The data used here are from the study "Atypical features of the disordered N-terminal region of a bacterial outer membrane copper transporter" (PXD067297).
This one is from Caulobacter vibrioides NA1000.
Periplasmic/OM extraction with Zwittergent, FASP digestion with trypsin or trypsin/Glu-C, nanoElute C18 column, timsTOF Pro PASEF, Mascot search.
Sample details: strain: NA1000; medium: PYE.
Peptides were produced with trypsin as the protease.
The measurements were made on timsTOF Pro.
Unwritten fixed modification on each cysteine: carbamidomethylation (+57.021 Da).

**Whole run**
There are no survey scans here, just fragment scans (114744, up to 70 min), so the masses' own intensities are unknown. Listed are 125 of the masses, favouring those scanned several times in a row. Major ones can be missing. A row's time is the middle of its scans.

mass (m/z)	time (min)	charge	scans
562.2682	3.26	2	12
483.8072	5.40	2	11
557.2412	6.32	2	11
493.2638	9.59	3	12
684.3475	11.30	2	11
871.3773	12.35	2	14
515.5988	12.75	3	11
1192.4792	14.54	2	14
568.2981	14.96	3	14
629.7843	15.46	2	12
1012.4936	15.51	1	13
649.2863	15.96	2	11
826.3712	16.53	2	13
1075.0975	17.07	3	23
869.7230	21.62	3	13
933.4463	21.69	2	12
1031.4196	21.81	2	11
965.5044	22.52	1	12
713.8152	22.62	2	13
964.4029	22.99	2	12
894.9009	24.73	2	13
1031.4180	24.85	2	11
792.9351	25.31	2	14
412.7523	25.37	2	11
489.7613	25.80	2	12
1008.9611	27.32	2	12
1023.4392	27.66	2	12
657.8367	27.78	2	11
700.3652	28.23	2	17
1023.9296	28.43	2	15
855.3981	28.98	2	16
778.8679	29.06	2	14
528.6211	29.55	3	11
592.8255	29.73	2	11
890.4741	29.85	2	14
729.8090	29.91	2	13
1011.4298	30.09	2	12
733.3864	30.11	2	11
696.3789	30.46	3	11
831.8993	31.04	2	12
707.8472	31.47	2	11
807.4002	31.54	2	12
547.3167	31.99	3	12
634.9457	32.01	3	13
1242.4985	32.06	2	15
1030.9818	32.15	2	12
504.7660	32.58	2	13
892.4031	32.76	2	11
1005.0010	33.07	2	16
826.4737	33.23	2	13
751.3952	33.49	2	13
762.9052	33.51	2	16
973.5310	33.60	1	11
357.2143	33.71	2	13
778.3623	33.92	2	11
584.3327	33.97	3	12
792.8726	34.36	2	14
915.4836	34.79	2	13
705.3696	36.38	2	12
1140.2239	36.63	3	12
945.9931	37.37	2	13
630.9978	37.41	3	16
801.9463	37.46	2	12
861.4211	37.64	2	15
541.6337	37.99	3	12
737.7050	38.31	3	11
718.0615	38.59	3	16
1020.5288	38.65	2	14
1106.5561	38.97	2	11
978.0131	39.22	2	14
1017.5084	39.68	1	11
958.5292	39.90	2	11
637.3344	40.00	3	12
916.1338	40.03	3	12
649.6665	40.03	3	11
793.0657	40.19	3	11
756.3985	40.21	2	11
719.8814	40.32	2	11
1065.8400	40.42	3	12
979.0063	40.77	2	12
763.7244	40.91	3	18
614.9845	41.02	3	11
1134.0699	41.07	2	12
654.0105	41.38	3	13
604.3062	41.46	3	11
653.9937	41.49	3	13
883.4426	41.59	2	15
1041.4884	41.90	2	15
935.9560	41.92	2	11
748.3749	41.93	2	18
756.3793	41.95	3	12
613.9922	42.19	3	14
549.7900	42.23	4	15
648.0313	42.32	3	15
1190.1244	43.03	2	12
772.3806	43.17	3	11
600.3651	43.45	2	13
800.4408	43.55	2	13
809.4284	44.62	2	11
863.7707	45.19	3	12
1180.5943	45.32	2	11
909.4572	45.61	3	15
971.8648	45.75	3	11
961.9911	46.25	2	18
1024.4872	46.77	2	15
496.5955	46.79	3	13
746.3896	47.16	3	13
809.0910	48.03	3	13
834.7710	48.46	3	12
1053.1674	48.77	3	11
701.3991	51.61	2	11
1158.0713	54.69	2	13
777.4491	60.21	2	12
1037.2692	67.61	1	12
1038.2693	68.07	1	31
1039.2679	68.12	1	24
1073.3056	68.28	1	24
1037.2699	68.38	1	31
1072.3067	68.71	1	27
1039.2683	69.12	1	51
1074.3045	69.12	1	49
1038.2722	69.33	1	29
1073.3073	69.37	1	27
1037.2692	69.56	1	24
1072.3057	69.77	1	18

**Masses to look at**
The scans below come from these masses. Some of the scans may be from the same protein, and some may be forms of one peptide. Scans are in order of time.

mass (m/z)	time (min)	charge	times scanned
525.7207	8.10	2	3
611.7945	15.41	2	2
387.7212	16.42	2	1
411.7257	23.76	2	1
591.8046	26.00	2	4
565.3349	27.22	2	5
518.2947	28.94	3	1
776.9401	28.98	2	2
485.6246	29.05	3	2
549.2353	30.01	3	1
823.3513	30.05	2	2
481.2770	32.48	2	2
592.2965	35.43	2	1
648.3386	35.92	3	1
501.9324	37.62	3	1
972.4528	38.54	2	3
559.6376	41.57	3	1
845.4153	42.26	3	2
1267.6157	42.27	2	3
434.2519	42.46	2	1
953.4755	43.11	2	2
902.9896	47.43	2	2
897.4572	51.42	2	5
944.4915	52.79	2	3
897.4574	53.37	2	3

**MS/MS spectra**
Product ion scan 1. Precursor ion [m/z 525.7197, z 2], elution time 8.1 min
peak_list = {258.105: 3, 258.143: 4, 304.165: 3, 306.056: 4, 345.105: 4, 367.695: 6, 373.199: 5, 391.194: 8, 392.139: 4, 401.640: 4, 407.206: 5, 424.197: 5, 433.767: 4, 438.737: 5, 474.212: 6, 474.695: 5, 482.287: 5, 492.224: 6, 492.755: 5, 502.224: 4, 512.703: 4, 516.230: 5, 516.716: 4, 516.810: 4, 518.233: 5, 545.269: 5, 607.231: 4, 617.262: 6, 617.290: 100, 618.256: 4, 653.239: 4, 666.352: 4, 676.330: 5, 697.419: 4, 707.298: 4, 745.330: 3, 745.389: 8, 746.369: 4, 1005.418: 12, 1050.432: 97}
Peak labels: no ion series assigned
Possible peptides: no peptide assigned

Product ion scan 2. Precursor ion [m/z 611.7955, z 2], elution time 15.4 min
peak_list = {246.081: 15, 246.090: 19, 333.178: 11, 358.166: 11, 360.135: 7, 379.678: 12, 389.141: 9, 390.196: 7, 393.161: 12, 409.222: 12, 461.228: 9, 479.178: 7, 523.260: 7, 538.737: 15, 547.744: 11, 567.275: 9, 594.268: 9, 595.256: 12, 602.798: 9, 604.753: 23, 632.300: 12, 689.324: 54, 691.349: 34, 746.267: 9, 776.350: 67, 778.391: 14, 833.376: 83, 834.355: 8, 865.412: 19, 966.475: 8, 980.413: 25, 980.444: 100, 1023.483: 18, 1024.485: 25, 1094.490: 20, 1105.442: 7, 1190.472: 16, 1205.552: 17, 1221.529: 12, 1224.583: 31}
Peak labels:
m/z 409.222: y3 +FSR
m/z 523.260: y4 +N
m/z 691.349: y6 +PA
m/z 778.391: y7 +S
m/z 865.412: y8 +S
m/z 966.475: y9 +T
m/z 1023.483: y10 +G
m/z 358.166: b4
m/z 567.275: y11-H2O++
m/z 602.798: prec-H2O++
Possible peptides:
1. AQGTSSPANFSR [almost certain]
From: TonB-dependent receptor (CCNA_00615, A0A0H3C5V2)

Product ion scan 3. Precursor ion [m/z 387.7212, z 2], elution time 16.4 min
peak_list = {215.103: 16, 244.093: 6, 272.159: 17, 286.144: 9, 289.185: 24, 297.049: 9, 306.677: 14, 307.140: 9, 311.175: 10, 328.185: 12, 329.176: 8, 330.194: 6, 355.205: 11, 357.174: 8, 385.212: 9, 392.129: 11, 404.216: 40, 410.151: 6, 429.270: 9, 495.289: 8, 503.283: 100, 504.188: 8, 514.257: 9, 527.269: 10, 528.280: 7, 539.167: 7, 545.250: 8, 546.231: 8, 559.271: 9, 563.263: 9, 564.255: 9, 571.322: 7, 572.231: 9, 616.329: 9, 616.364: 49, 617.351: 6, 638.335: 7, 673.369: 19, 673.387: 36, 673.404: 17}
Peak labels:
m/z 289.185: y3 +AAK
m/z 404.216: y4 +D
m/z 503.283: y5 +V
m/z 616.364: y6 +L
m/z 673.387: y7 +G
m/z 272.159: b3 +TGL
m/z 215.103: int(VD)
m/z 328.185: int(LVD)
m/z 357.174: int(VDAA)
Possible peptides:
1. TGLVDAAK [almost certain]
From: Bifunctional purine biosynthesis protein PurH (purH, Q9ABY4)

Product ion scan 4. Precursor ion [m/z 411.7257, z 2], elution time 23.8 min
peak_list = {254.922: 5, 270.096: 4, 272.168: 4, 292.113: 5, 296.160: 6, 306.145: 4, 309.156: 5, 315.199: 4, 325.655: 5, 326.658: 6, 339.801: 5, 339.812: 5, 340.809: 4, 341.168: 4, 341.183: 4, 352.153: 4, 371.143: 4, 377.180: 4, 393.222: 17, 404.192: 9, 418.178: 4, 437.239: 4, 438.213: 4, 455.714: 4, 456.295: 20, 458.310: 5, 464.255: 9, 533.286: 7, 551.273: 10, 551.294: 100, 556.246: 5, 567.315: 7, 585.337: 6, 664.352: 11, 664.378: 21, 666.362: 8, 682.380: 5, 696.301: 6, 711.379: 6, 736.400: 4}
Peak labels:
m/z 393.222: y3 +FAR
m/z 464.255: y4 +A
m/z 551.294: y5 +S
m/z 664.378: y6 +I
m/z 533.286: y5-H2O
m/z 341.183: b4-H2O
m/z 306.145: int(SAF)
m/z 377.180: int(SAFA)
Possible peptides:
1. ASISAFAR [almost certain]
From: TonB-dependent receptor (CCNA_00615, A0A0H3C5V2)

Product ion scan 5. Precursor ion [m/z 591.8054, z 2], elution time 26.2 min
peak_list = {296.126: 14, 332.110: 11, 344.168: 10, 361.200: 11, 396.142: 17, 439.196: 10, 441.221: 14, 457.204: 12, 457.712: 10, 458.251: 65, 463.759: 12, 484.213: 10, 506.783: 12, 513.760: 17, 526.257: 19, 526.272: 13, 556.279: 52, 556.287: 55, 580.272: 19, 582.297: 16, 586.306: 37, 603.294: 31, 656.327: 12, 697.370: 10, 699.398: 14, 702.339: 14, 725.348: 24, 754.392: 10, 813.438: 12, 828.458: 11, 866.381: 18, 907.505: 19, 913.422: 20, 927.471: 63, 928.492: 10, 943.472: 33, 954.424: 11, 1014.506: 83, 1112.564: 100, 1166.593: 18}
Peak labels:
m/z 361.200: y2 +WR
m/z 458.251: y3 +P
m/z 586.306: y4 +Q
m/z 699.398: y5 +L
m/z 813.438: y6 +N
m/z 927.471: y8 +GG
m/z 1014.506: y9 +S
m/z 556.287: y10++ +P
m/z 484.213: b6
m/z 725.348: b8 +LQ
m/z 344.168: y2-NH3
m/z 441.221: y3-NH3
m/z 580.272: b7-NH3
m/z 526.257: int(PSGGNL)
Possible peptides:
1. APSGGNLQPWR [almost certain]
From: FMN-binding nitroreductase family enzyme (CCNA_00327, A0A0H3C5M4)

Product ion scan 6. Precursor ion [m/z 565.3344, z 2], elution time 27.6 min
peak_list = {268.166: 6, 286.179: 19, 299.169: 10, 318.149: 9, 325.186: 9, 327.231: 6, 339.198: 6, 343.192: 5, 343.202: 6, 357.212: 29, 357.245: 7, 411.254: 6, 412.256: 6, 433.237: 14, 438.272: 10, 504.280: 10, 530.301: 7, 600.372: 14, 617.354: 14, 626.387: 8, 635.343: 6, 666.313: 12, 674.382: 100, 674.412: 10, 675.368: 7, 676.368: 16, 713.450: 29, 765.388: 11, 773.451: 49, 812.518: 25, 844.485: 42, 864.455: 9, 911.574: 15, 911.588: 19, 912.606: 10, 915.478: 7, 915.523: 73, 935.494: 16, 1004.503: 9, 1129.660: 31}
Peak labels:
m/z 433.237: y4
m/z 504.280: y5 +A
m/z 617.354: y6 +I
m/z 674.382: y7 +G
m/z 773.451: y8 +V
m/z 844.485: y9 +A
m/z 915.523: y10 +A
m/z 286.179: b3 +TLA
m/z 357.212: b4 +A
m/z 626.387: b7 +VGI
m/z 268.166: b3-H2O
m/z 339.198: b4-H2O
m/z 438.272: b5-H2O
m/z 1129.660: prec
m/z 299.169: int(AAVG)
Possible peptides:
1. TLAAVGIAANTK [almost certain]
From: TonB-dependent receptor (CCNA_00615, A0A0H3C5V2)
Probably co-isolated: SMVVLDKPIK (2+, m/z 565.33): b3 318.149, b5 530.301, y5 600.372, y6 713.450, y7 812.518, y8 911.588

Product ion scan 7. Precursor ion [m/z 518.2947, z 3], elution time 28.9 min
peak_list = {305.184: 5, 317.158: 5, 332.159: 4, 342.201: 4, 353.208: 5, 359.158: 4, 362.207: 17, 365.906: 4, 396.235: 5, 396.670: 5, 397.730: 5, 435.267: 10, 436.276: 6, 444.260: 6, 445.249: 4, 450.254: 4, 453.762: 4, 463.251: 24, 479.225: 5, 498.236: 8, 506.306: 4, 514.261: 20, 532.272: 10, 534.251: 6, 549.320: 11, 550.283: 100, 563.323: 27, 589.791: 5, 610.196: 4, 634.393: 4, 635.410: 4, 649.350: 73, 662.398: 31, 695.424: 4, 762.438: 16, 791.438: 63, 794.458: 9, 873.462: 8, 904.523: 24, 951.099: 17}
Peak labels:
m/z 305.184: y3 +GTK
m/z 362.207: y4 +G
m/z 463.251: y5 +T
m/z 550.283: y6 +S
m/z 649.350: y7 +V
m/z 762.438: y8 +L
m/z 435.267: b4
m/z 506.306: b5 +A
m/z 563.323: b6 +G
m/z 662.398: b7 +V
m/z 791.438: b8 +E
m/z 904.523: b9 +L
m/z 445.249: y5-H2O
m/z 532.272: y6-H2O
m/z 873.462: y9-H2O
m/z 342.201: int(VEL)
Possible peptides:
1. ILHAAGVELVSTGGTK [almost certain]
From: Bifunctional purine biosynthesis protein PurH (purH, Q9ABY4)

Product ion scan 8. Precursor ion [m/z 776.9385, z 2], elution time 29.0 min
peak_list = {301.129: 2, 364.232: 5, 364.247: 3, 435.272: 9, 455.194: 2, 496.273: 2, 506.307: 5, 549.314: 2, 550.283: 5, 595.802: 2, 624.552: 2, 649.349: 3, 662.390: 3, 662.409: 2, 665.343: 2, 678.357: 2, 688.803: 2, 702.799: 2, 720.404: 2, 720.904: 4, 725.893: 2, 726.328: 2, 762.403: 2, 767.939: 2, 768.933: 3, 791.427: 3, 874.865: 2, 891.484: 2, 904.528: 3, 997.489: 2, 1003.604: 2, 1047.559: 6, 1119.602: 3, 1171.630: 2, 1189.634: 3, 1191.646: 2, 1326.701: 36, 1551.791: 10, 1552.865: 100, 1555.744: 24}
The same neutral mass as scan 7, in a different charge state and at about the same time. Recurring here: that scan's b4, b5, b7, b8, b9, y6 and y7.
Peak labels:
m/z 550.283: y6
m/z 649.349: y7 +V
m/z 891.484: y9 +EL
m/z 1047.559: y11 +GV
m/z 1189.634: y13 +AA
m/z 1326.701: y14 +H
m/z 720.404: y15++ +L
m/z 364.232: b3 +ILH
m/z 435.272: b4 +A
m/z 506.307: b5 +A
m/z 662.390: b7 +GV
m/z 791.427: b8 +E
m/z 904.528: b9 +L
m/z 1003.604: b10 +V
m/z 1171.630: y13-H2O
m/z 767.939: prec-H2O++
m/z 1552.865: prec
Possible peptides:
1. ILHAAGVELVSTGGTK [almost certain]
From: Bifunctional purine biosynthesis protein PurH (purH, Q9ABY4)

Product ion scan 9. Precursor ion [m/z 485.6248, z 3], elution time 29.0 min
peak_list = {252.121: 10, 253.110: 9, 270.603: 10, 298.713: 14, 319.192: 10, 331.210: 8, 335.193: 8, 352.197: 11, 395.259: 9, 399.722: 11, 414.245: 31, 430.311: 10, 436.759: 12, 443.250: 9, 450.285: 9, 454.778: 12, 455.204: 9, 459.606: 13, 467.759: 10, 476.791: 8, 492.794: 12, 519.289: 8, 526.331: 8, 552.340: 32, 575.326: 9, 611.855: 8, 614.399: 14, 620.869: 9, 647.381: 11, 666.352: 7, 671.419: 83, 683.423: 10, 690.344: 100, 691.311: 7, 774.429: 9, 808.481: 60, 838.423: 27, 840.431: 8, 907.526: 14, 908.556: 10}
Peak labels:
m/z 331.210: y3 +GVR
m/z 614.399: y6 +GLL
m/z 671.419: y7 +G
m/z 808.481: y8 +H
m/z 552.340: y11++ +PVV
m/z 620.869: y12++ +H
m/z 414.245: y12+++
m/z 352.197: b3 +TLH
m/z 647.381: b6 +PVV
Possible peptides:
1. TLHPVVHGGLLGVR [highly likely]
From: Bifunctional purine biosynthesis protein PurH (purH, Q9ABY4)

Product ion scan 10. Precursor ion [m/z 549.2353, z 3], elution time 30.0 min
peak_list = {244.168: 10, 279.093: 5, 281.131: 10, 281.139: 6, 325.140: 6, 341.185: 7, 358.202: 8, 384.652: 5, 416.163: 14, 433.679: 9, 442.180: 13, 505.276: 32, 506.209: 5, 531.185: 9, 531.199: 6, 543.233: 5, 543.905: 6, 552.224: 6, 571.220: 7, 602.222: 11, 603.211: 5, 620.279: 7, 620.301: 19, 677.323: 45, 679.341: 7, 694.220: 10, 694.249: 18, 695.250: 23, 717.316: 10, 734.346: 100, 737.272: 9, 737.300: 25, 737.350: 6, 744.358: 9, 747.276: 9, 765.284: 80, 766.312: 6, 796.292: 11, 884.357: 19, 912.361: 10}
Peak labels:
m/z 244.168: y2 +PK
m/z 358.202: y3 +N
m/z 505.276: y4 +F
m/z 620.301: y5 +D
m/z 677.323: y6 +G
m/z 734.346: y7 +G
m/z 279.093: b2 +YD
m/z 416.163: b3 +H
m/z 694.249: b5 +YD
m/z 765.284: b6 +A
m/z 912.361: b7 +F
m/z 571.220: b10++ +GGD
m/z 341.185: y3-NH3
m/z 717.316: y7-NH3
m/z 747.276: b6-H2O
m/z 884.357: a7
m/z 543.233: prec-H2O+++
m/z 531.185: int(DHYD)
Possible peptides:
1. YDHYDAFGGDFNPK [almost certain]
From: TonB-dependent receptor (CCNA_00615, A0A0H3C5V2)

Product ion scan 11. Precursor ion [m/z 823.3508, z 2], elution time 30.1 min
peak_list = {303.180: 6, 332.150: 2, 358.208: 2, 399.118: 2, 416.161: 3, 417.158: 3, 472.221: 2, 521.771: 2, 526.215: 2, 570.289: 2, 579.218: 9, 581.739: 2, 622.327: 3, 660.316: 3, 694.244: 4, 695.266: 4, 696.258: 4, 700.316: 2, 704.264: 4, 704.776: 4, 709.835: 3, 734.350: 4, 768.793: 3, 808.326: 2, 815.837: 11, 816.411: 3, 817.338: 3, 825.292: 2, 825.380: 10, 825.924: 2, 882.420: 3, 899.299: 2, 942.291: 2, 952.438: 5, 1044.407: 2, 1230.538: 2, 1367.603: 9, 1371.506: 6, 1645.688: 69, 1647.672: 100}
The same neutral mass as scan 10, at another charge and at about the same time. The peaks in common include scan 10's b3, b5, y3 and y7.
Peak labels:
m/z 358.208: y3 +NPK
m/z 734.350: y7
m/z 952.438: y9 +AF
m/z 1230.538: y11 +YD
m/z 1367.603: y12 +H
m/z 416.161: b3 +YDH
m/z 579.218: b4 +Y
m/z 694.244: b5 +D
m/z 1645.688: prec
Possible peptides:
1. YDHYDAFGGDFNPK [highly likely]
From: TonB-dependent receptor (CCNA_00615, A0A0H3C5V2)

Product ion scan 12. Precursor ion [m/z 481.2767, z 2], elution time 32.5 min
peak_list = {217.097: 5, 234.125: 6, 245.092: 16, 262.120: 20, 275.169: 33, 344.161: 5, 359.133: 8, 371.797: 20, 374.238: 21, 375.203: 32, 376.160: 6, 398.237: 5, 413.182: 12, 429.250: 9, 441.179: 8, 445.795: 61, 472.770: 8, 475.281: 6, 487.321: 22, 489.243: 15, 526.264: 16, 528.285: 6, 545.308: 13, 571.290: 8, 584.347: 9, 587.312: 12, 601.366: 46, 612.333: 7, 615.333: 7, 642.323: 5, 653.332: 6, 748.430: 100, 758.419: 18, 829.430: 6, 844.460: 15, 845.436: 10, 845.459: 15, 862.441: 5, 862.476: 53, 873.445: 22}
Peak labels:
m/z 275.169: y3 +AGK
m/z 374.238: y4 +V
m/z 487.321: y5 +L
m/z 601.366: y6 +N
m/z 748.430: y7 +F
m/z 862.476: y8 +N
m/z 758.419: b7
m/z 845.459: y8-NH3
m/z 344.161: b3-NH3
m/z 571.290: b5-NH3
m/z 234.125: int(NF-CO)
m/z 262.120: int(NF)
m/z 375.203: int(FNL)
m/z 376.160: int(NFN)
m/z 398.237: int(NLVA)
m/z 489.243: int(NFNL)
Possible peptides:
1. VNFNLVAGK [almost certain]
From: TonB-dependent receptor (CCNA_00615, A0A0H3C5V2)

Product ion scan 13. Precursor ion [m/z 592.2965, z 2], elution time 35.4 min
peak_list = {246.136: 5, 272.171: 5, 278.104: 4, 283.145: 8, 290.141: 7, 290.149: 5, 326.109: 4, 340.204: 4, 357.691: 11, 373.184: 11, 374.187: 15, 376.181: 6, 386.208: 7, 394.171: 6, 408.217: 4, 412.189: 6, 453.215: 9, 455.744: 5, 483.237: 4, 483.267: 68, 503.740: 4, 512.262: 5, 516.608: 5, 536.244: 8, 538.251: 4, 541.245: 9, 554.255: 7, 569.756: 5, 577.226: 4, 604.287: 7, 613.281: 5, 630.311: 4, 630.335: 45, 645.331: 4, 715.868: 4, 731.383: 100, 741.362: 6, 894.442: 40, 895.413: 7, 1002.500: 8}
Peak labels:
m/z 272.171: y2 +PR
m/z 483.267: y4 +PN
m/z 630.335: y5 +F
m/z 731.383: y6 +T
m/z 894.442: y7 +Y
m/z 290.149: b3 +AAF
m/z 453.215: b4 +Y
m/z 554.255: b5 +T
m/z 536.244: b5-H2O
m/z 412.189: int(FYT)
Possible peptides:
1. AAFYTFPNPR [almost certain]
From: Bifunctional purine biosynthesis protein PurH (purH, Q9ABY4)

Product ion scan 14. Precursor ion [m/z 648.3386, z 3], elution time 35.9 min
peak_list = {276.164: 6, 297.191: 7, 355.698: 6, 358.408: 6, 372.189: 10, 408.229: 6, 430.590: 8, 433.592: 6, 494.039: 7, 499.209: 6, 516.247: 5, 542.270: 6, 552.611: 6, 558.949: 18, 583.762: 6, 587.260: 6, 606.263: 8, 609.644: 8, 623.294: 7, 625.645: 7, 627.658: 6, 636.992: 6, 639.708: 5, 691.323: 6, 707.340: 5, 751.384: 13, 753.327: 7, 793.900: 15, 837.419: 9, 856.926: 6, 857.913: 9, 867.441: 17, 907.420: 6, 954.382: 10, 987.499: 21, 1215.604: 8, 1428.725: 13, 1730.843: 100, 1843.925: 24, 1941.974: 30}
Peak labels:
m/z 355.698: y6++
m/z 987.499: y8 +YN
m/z 1215.604: y10 +DL
m/z 1428.725: y12 +NV
m/z 793.900: y14++ +SA
m/z 837.419: y15++ +S
m/z 1730.843: y16 +G
m/z 1843.925: y17 +L
m/z 856.926: y16-H2O++
m/z 372.189: int(SANV)
Possible peptides:
1. VLGSSANVDLYNHDLIGR [highly likely]
From: TonB-dependent receptor (CCNA_00615, A0A0H3C5V2)

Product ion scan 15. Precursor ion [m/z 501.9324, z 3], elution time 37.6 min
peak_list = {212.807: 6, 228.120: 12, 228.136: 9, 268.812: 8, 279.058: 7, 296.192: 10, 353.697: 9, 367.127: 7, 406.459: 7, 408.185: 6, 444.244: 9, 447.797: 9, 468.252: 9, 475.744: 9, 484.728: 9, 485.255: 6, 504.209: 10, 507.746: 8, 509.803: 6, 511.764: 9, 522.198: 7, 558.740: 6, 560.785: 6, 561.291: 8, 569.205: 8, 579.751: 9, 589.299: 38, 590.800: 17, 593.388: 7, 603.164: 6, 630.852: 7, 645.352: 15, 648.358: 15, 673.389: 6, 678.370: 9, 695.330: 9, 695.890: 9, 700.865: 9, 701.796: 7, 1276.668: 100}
Peak labels:
m/z 296.192: y4++
m/z 353.697: y5++ +D
m/z 475.744: y7++ +ED
m/z 560.785: y9++ +VA
m/z 589.299: y10++ +G
m/z 1276.668: y11 +V
m/z 228.136: b2 +NL
m/z 561.291: y9++ isotope
Possible peptides:
1. NLVGVAEDDFIRR [almost certain]
From: TonB-dependent receptor (CCNA_00615, A0A0H3C5V2)

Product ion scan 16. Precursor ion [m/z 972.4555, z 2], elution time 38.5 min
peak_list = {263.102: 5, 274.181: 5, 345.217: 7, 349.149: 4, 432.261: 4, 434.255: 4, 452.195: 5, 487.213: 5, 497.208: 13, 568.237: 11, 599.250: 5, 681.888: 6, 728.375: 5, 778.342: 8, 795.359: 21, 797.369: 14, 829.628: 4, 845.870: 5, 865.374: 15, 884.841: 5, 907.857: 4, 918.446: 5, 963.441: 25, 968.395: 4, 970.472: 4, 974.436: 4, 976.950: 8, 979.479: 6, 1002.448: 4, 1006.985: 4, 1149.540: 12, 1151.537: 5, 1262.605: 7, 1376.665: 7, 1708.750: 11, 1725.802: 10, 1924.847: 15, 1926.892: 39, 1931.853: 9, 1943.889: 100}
Peak labels:
m/z 432.261: y4
m/z 865.374: y8
m/z 1149.540: y11 +GNL
m/z 1262.605: y12 +L
m/z 1376.665: y13 +N
m/z 1725.802: y16 +YDA
m/z 497.208: b4
m/z 568.237: b5 +A
m/z 795.359: b7 +NL
m/z 1708.750: y16-NH3
m/z 778.342: b7-NH3
m/z 963.441: prec-H2O++
m/z 1943.889: prec
Possible peptides:
1. AFYDANLGNLCTDGSAVR [highly likely]
From: TonB-dependent receptor (CCNA_00615, A0A0H3C5V2)

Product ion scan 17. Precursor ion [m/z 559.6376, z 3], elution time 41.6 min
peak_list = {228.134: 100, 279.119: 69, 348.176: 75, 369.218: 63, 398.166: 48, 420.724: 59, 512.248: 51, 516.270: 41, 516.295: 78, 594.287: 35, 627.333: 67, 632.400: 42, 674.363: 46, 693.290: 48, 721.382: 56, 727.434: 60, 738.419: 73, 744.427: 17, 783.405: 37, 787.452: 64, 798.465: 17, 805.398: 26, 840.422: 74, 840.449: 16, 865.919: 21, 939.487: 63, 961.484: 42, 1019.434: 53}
Peak labels:
m/z 512.248: y4
m/z 738.419: y6 +LL
m/z 369.218: b4
m/z 783.405: b9
m/z 840.422: b10 +G
m/z 939.487: b11 +V
m/z 721.382: y6-NH3
m/z 228.134: a3
Possible peptides:
1. APSLAQSGAGVLLSSYR [highly likely]
From: TonB-dependent receptor (CCNA_00615, A0A0H3C5V2)

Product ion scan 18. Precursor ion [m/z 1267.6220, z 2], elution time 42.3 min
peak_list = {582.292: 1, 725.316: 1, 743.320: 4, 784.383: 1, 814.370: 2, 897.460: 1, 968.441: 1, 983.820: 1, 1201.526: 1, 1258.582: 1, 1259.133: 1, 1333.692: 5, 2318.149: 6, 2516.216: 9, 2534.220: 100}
Peak labels:
m/z 784.383: y8
m/z 897.460: y9 +L
m/z 1333.692: y13
m/z 2318.149: y24
m/z 743.320: b8
m/z 814.370: b9 +A
m/z 1201.526: b13
m/z 725.316: b8-H2O
m/z 968.441: b11-H2O
m/z 2534.220: prec
Possible peptides:
1. DTPSGDAVATATNPEPILGFSSTSAK [about even]
From: TonB-dependent receptor (CCNA_00615, A0A0H3C5V2), if the peptide is right

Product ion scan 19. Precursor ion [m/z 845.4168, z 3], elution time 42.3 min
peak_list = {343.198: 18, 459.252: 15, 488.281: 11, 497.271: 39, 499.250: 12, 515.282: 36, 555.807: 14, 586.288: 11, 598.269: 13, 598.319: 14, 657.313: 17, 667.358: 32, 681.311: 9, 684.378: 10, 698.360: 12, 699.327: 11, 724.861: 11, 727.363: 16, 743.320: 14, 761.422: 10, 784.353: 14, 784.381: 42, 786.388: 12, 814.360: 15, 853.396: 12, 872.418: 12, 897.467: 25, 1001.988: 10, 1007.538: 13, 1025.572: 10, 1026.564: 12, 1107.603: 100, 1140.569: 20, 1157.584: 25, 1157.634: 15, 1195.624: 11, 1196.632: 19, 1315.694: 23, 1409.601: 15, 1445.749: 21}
Peak labels:
m/z 727.363: y7
m/z 784.381: y8 +G
m/z 897.467: y9 +L
m/z 1107.603: y11 +PI
m/z 667.358: y13++ +PE
m/z 743.320: b8
m/z 814.360: b9 +A
m/z 497.271: y10-NH3++
m/z 1315.694: y13-H2O
m/z 1409.601: b15-H2O
m/z 343.198: int(AVAT)
Possible peptides:
1. DTPSGDAVATATNPEPILGFSSTSAK [highly likely]
From: TonB-dependent receptor (CCNA_00615, A0A0H3C5V2)

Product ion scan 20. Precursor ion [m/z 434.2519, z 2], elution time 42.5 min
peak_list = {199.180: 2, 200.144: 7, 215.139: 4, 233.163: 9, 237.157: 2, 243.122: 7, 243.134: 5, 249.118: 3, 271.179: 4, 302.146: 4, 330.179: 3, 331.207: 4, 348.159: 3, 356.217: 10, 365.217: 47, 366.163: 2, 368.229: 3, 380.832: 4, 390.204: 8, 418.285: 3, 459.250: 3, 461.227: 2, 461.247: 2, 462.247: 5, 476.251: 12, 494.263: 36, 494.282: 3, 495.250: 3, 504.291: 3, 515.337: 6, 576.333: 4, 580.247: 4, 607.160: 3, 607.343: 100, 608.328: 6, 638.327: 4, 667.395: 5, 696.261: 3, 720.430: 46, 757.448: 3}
Peak labels:
m/z 365.217: y3 +FAK
m/z 494.263: y4 +E
m/z 607.343: y5 +L
m/z 720.430: y6 +L
m/z 476.251: y4-H2O
m/z 233.163: a2
m/z 215.139: int(LE-CO)
m/z 243.134: int(LE)
m/z 356.217: int(LLE)
m/z 390.204: int(LEF)
Possible peptides:
1. FLLEFAK [almost certain]
From: Cytokinin riboside 5'-monophosphate phosphoribohydrolase (CCNA_00853, A0A0H3C6P1)

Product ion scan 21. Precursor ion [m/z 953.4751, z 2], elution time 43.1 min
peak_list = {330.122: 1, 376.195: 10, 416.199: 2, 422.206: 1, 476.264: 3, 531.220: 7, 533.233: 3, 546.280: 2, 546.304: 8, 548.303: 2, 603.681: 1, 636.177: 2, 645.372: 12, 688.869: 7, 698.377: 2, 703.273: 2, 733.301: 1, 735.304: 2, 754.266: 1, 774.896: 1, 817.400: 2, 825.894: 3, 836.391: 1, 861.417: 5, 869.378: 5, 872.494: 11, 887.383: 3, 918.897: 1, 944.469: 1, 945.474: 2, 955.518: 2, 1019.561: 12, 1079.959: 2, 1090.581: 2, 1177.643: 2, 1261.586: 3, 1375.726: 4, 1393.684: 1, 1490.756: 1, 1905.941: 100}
Peak labels:
m/z 376.195: y3 +NSR
m/z 546.304: y5 +AV
m/z 645.372: y6 +V
m/z 872.494: y9 +GGI
m/z 1019.561: y10 +F
m/z 1090.581: y11 +A
m/z 1177.643: y12 +S
m/z 1375.726: y14 +PT
m/z 1490.756: y15 +D
m/z 825.894: y16++ +C
m/z 861.417: y17++ +A
m/z 416.199: b4
m/z 531.220: b5 +D
m/z 887.383: b9
m/z 1261.586: b13
m/z 817.400: y16-NH3++
m/z 869.378: b9-H2O
m/z 944.469: prec-H2O++
m/z 1905.941: prec
Possible peptides:
1. ALACDPTSAFGGIVAVNSR [almost certain]
From: Bifunctional purine biosynthesis protein PurH (purH, Q9ABY4)

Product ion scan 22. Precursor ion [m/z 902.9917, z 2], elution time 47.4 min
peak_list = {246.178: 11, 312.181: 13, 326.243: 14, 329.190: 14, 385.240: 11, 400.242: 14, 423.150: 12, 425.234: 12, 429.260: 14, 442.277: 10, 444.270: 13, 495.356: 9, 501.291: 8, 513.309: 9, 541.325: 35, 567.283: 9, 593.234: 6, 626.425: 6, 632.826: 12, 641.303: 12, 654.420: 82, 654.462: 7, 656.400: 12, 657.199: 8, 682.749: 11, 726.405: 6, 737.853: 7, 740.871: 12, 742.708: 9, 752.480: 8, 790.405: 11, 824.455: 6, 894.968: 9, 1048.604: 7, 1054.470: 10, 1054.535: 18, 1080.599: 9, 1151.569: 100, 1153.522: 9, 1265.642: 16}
Peak labels:
m/z 567.283: y5
m/z 1151.569: y11
m/z 632.826: y12++ +L
m/z 326.243: b3 +LLV
m/z 541.325: b6 +TGG
m/z 654.420: b7 +L
m/z 626.425: a7
Possible peptides:
1. LLVTGGLPDALSTGDTFK [about even]
From: Bifunctional purine biosynthesis protein PurH (purH, Q9ABY4), if the peptide is right

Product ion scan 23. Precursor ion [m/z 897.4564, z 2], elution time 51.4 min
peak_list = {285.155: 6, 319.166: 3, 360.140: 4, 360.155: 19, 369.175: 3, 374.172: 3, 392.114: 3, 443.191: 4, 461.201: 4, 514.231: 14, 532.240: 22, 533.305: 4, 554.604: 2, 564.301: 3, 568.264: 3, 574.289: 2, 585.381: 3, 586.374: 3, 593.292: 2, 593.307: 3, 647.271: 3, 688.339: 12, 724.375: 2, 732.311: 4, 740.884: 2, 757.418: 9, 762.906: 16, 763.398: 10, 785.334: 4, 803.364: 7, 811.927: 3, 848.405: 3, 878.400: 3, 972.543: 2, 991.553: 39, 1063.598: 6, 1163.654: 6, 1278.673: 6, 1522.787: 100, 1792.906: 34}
Peak labels:
m/z 757.418: y7
m/z 724.375: b6
m/z 1522.787: b14
Possible peptides:
1. RDPAQRSEPAVDTVPR [about even]
From: Uncharacterized protein (CCNA_03438, A0A0H3CD35), if the peptide is right

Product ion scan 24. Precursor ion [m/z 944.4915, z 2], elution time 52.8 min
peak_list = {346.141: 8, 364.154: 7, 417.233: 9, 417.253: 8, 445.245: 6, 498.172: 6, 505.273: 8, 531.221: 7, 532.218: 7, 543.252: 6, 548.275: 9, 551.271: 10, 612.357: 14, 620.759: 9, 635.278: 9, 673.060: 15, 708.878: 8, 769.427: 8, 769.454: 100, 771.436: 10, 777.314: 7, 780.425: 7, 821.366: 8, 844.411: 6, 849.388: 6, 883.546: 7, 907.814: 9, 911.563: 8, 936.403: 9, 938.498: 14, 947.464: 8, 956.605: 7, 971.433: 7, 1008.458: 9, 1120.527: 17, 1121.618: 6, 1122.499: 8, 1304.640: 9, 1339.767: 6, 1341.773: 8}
Peak labels:
m/z 417.253: y3 +LER
m/z 769.454: y7
m/z 1339.767: y13
m/z 531.221: b5-H2O
Possible peptides:
1. GQESFIDASAIPLAALER [about even]
From: TonB-dependent receptor (CCNA_00615, A0A0H3C5V2), if the peptide is right

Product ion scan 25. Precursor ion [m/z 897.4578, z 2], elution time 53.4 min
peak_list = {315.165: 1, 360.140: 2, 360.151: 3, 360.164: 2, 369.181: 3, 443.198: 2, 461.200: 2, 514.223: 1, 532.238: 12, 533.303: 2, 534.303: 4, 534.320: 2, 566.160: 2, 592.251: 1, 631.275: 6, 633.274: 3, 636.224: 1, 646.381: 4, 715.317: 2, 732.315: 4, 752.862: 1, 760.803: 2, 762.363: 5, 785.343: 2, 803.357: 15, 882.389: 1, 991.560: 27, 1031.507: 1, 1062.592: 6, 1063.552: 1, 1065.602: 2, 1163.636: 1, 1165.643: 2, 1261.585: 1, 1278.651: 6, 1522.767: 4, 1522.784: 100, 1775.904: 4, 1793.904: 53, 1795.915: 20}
Peak labels:
m/z 533.303: y5
m/z 646.381: y6 +I
m/z 991.560: y9 +PFT
m/z 1062.592: y10 +A
m/z 1163.636: y11 +T
m/z 1278.651: y12 +D
m/z 1522.784: y14 +PF
m/z 785.343: b8-NH3
m/z 882.389: b9-NH3
m/z 360.151: int(PFD)
m/z 461.200: int(PFDT)
m/z 532.238: int(PFDTA)
m/z 534.303: y5 isotope
Possible peptides:
1. NGVPFDTAPFTITSGIR at M+1 [highly likely]
From: Serine hydroxymethyltransferase (glyA, Q9A8J6)

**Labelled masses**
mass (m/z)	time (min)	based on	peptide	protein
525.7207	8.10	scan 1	unassigned	-
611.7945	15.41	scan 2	AQGTSSPANFSR	TonB-dependent receptor (A0A0H3C5V2)
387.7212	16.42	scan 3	TGLVDAAK	purH
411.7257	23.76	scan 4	ASISAFAR	TonB-dependent receptor (A0A0H3C5V2)
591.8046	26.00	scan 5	APSGGNLQPWR	FMN-binding nitroreductase family enzyme (A0A0H3C5M4)
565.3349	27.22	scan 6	TLAAVGIAANTK	TonB-dependent receptor (A0A0H3C5V2)
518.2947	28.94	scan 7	ILHAAGVELVSTGGTK	purH
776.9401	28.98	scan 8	ILHAAGVELVSTGGTK	purH
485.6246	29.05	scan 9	TLHPVVHGGLLGVR	purH
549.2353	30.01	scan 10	YDHYDAFGGDFNPK	TonB-dependent receptor (A0A0H3C5V2)
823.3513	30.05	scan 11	YDHYDAFGGDFNPK	TonB-dependent receptor (A0A0H3C5V2)
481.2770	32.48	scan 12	VNFNLVAGK	TonB-dependent receptor (A0A0H3C5V2)
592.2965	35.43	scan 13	AAFYTFPNPR	purH
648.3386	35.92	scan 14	VLGSSANVDLYNHDLIGR	TonB-dependent receptor (A0A0H3C5V2)
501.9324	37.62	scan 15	NLVGVAEDDFIRR	TonB-dependent receptor (A0A0H3C5V2)
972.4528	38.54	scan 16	AFYDANLGNLCTDGSAVR	TonB-dependent receptor (A0A0H3C5V2)
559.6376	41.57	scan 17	APSLAQSGAGVLLSSYR	TonB-dependent receptor (A0A0H3C5V2)
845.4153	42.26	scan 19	DTPSGDAVATATNPEPILGFSSTSAK	TonB-dependent receptor (A0A0H3C5V2)
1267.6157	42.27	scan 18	DTPSGDAVATATNPEPILGFSSTSAK (uncertain)	TonB-dependent receptor (A0A0H3C5V2), if the peptide is right
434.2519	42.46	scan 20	FLLEFAK	Cytokinin riboside 5'-monophosphate phosphoribohydrolase (A0A0H3C6P1)
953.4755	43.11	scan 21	ALACDPTSAFGGIVAVNSR	purH
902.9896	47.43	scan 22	LLVTGGLPDALSTGDTFK (uncertain)	purH, if the peptide is right
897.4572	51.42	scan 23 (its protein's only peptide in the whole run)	RDPAQRSEPAVDTVPR (uncertain)	Uncharacterized protein (A0A0H3CD35), if the peptide is right (rests on one peptide)
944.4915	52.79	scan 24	GQESFIDASAIPLAALER (uncertain)	TonB-dependent receptor (A0A0H3C5V2), if the peptide is right
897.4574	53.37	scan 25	NGVPFDTAPFTITSGIR at M+1	glyA

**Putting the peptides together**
- Scans 2, 4, 6, 10, 11, 12, 14, 15, 16, 17 and 19: 10 peptides of TonB-dependent receptor (CCNA_00615, A0A0H3C5V2). These scans cover residues 171-178, 246-254, 373-384, 478-495, 586-611, 639-652, 675-691, 755-767, 896-907 and 945-962 of its 972 residues. Scans 18 and 24 may belong here too.
- Scans 3, 7, 8, 9, 13 and 21: 5 peptides of Bifunctional purine biosynthesis protein PurH (purH, Q9ABY4). These scans cover residues 27-50, 79-92, 234-243 and 307-325 of its 529 residues. Scan 22 may belong here too.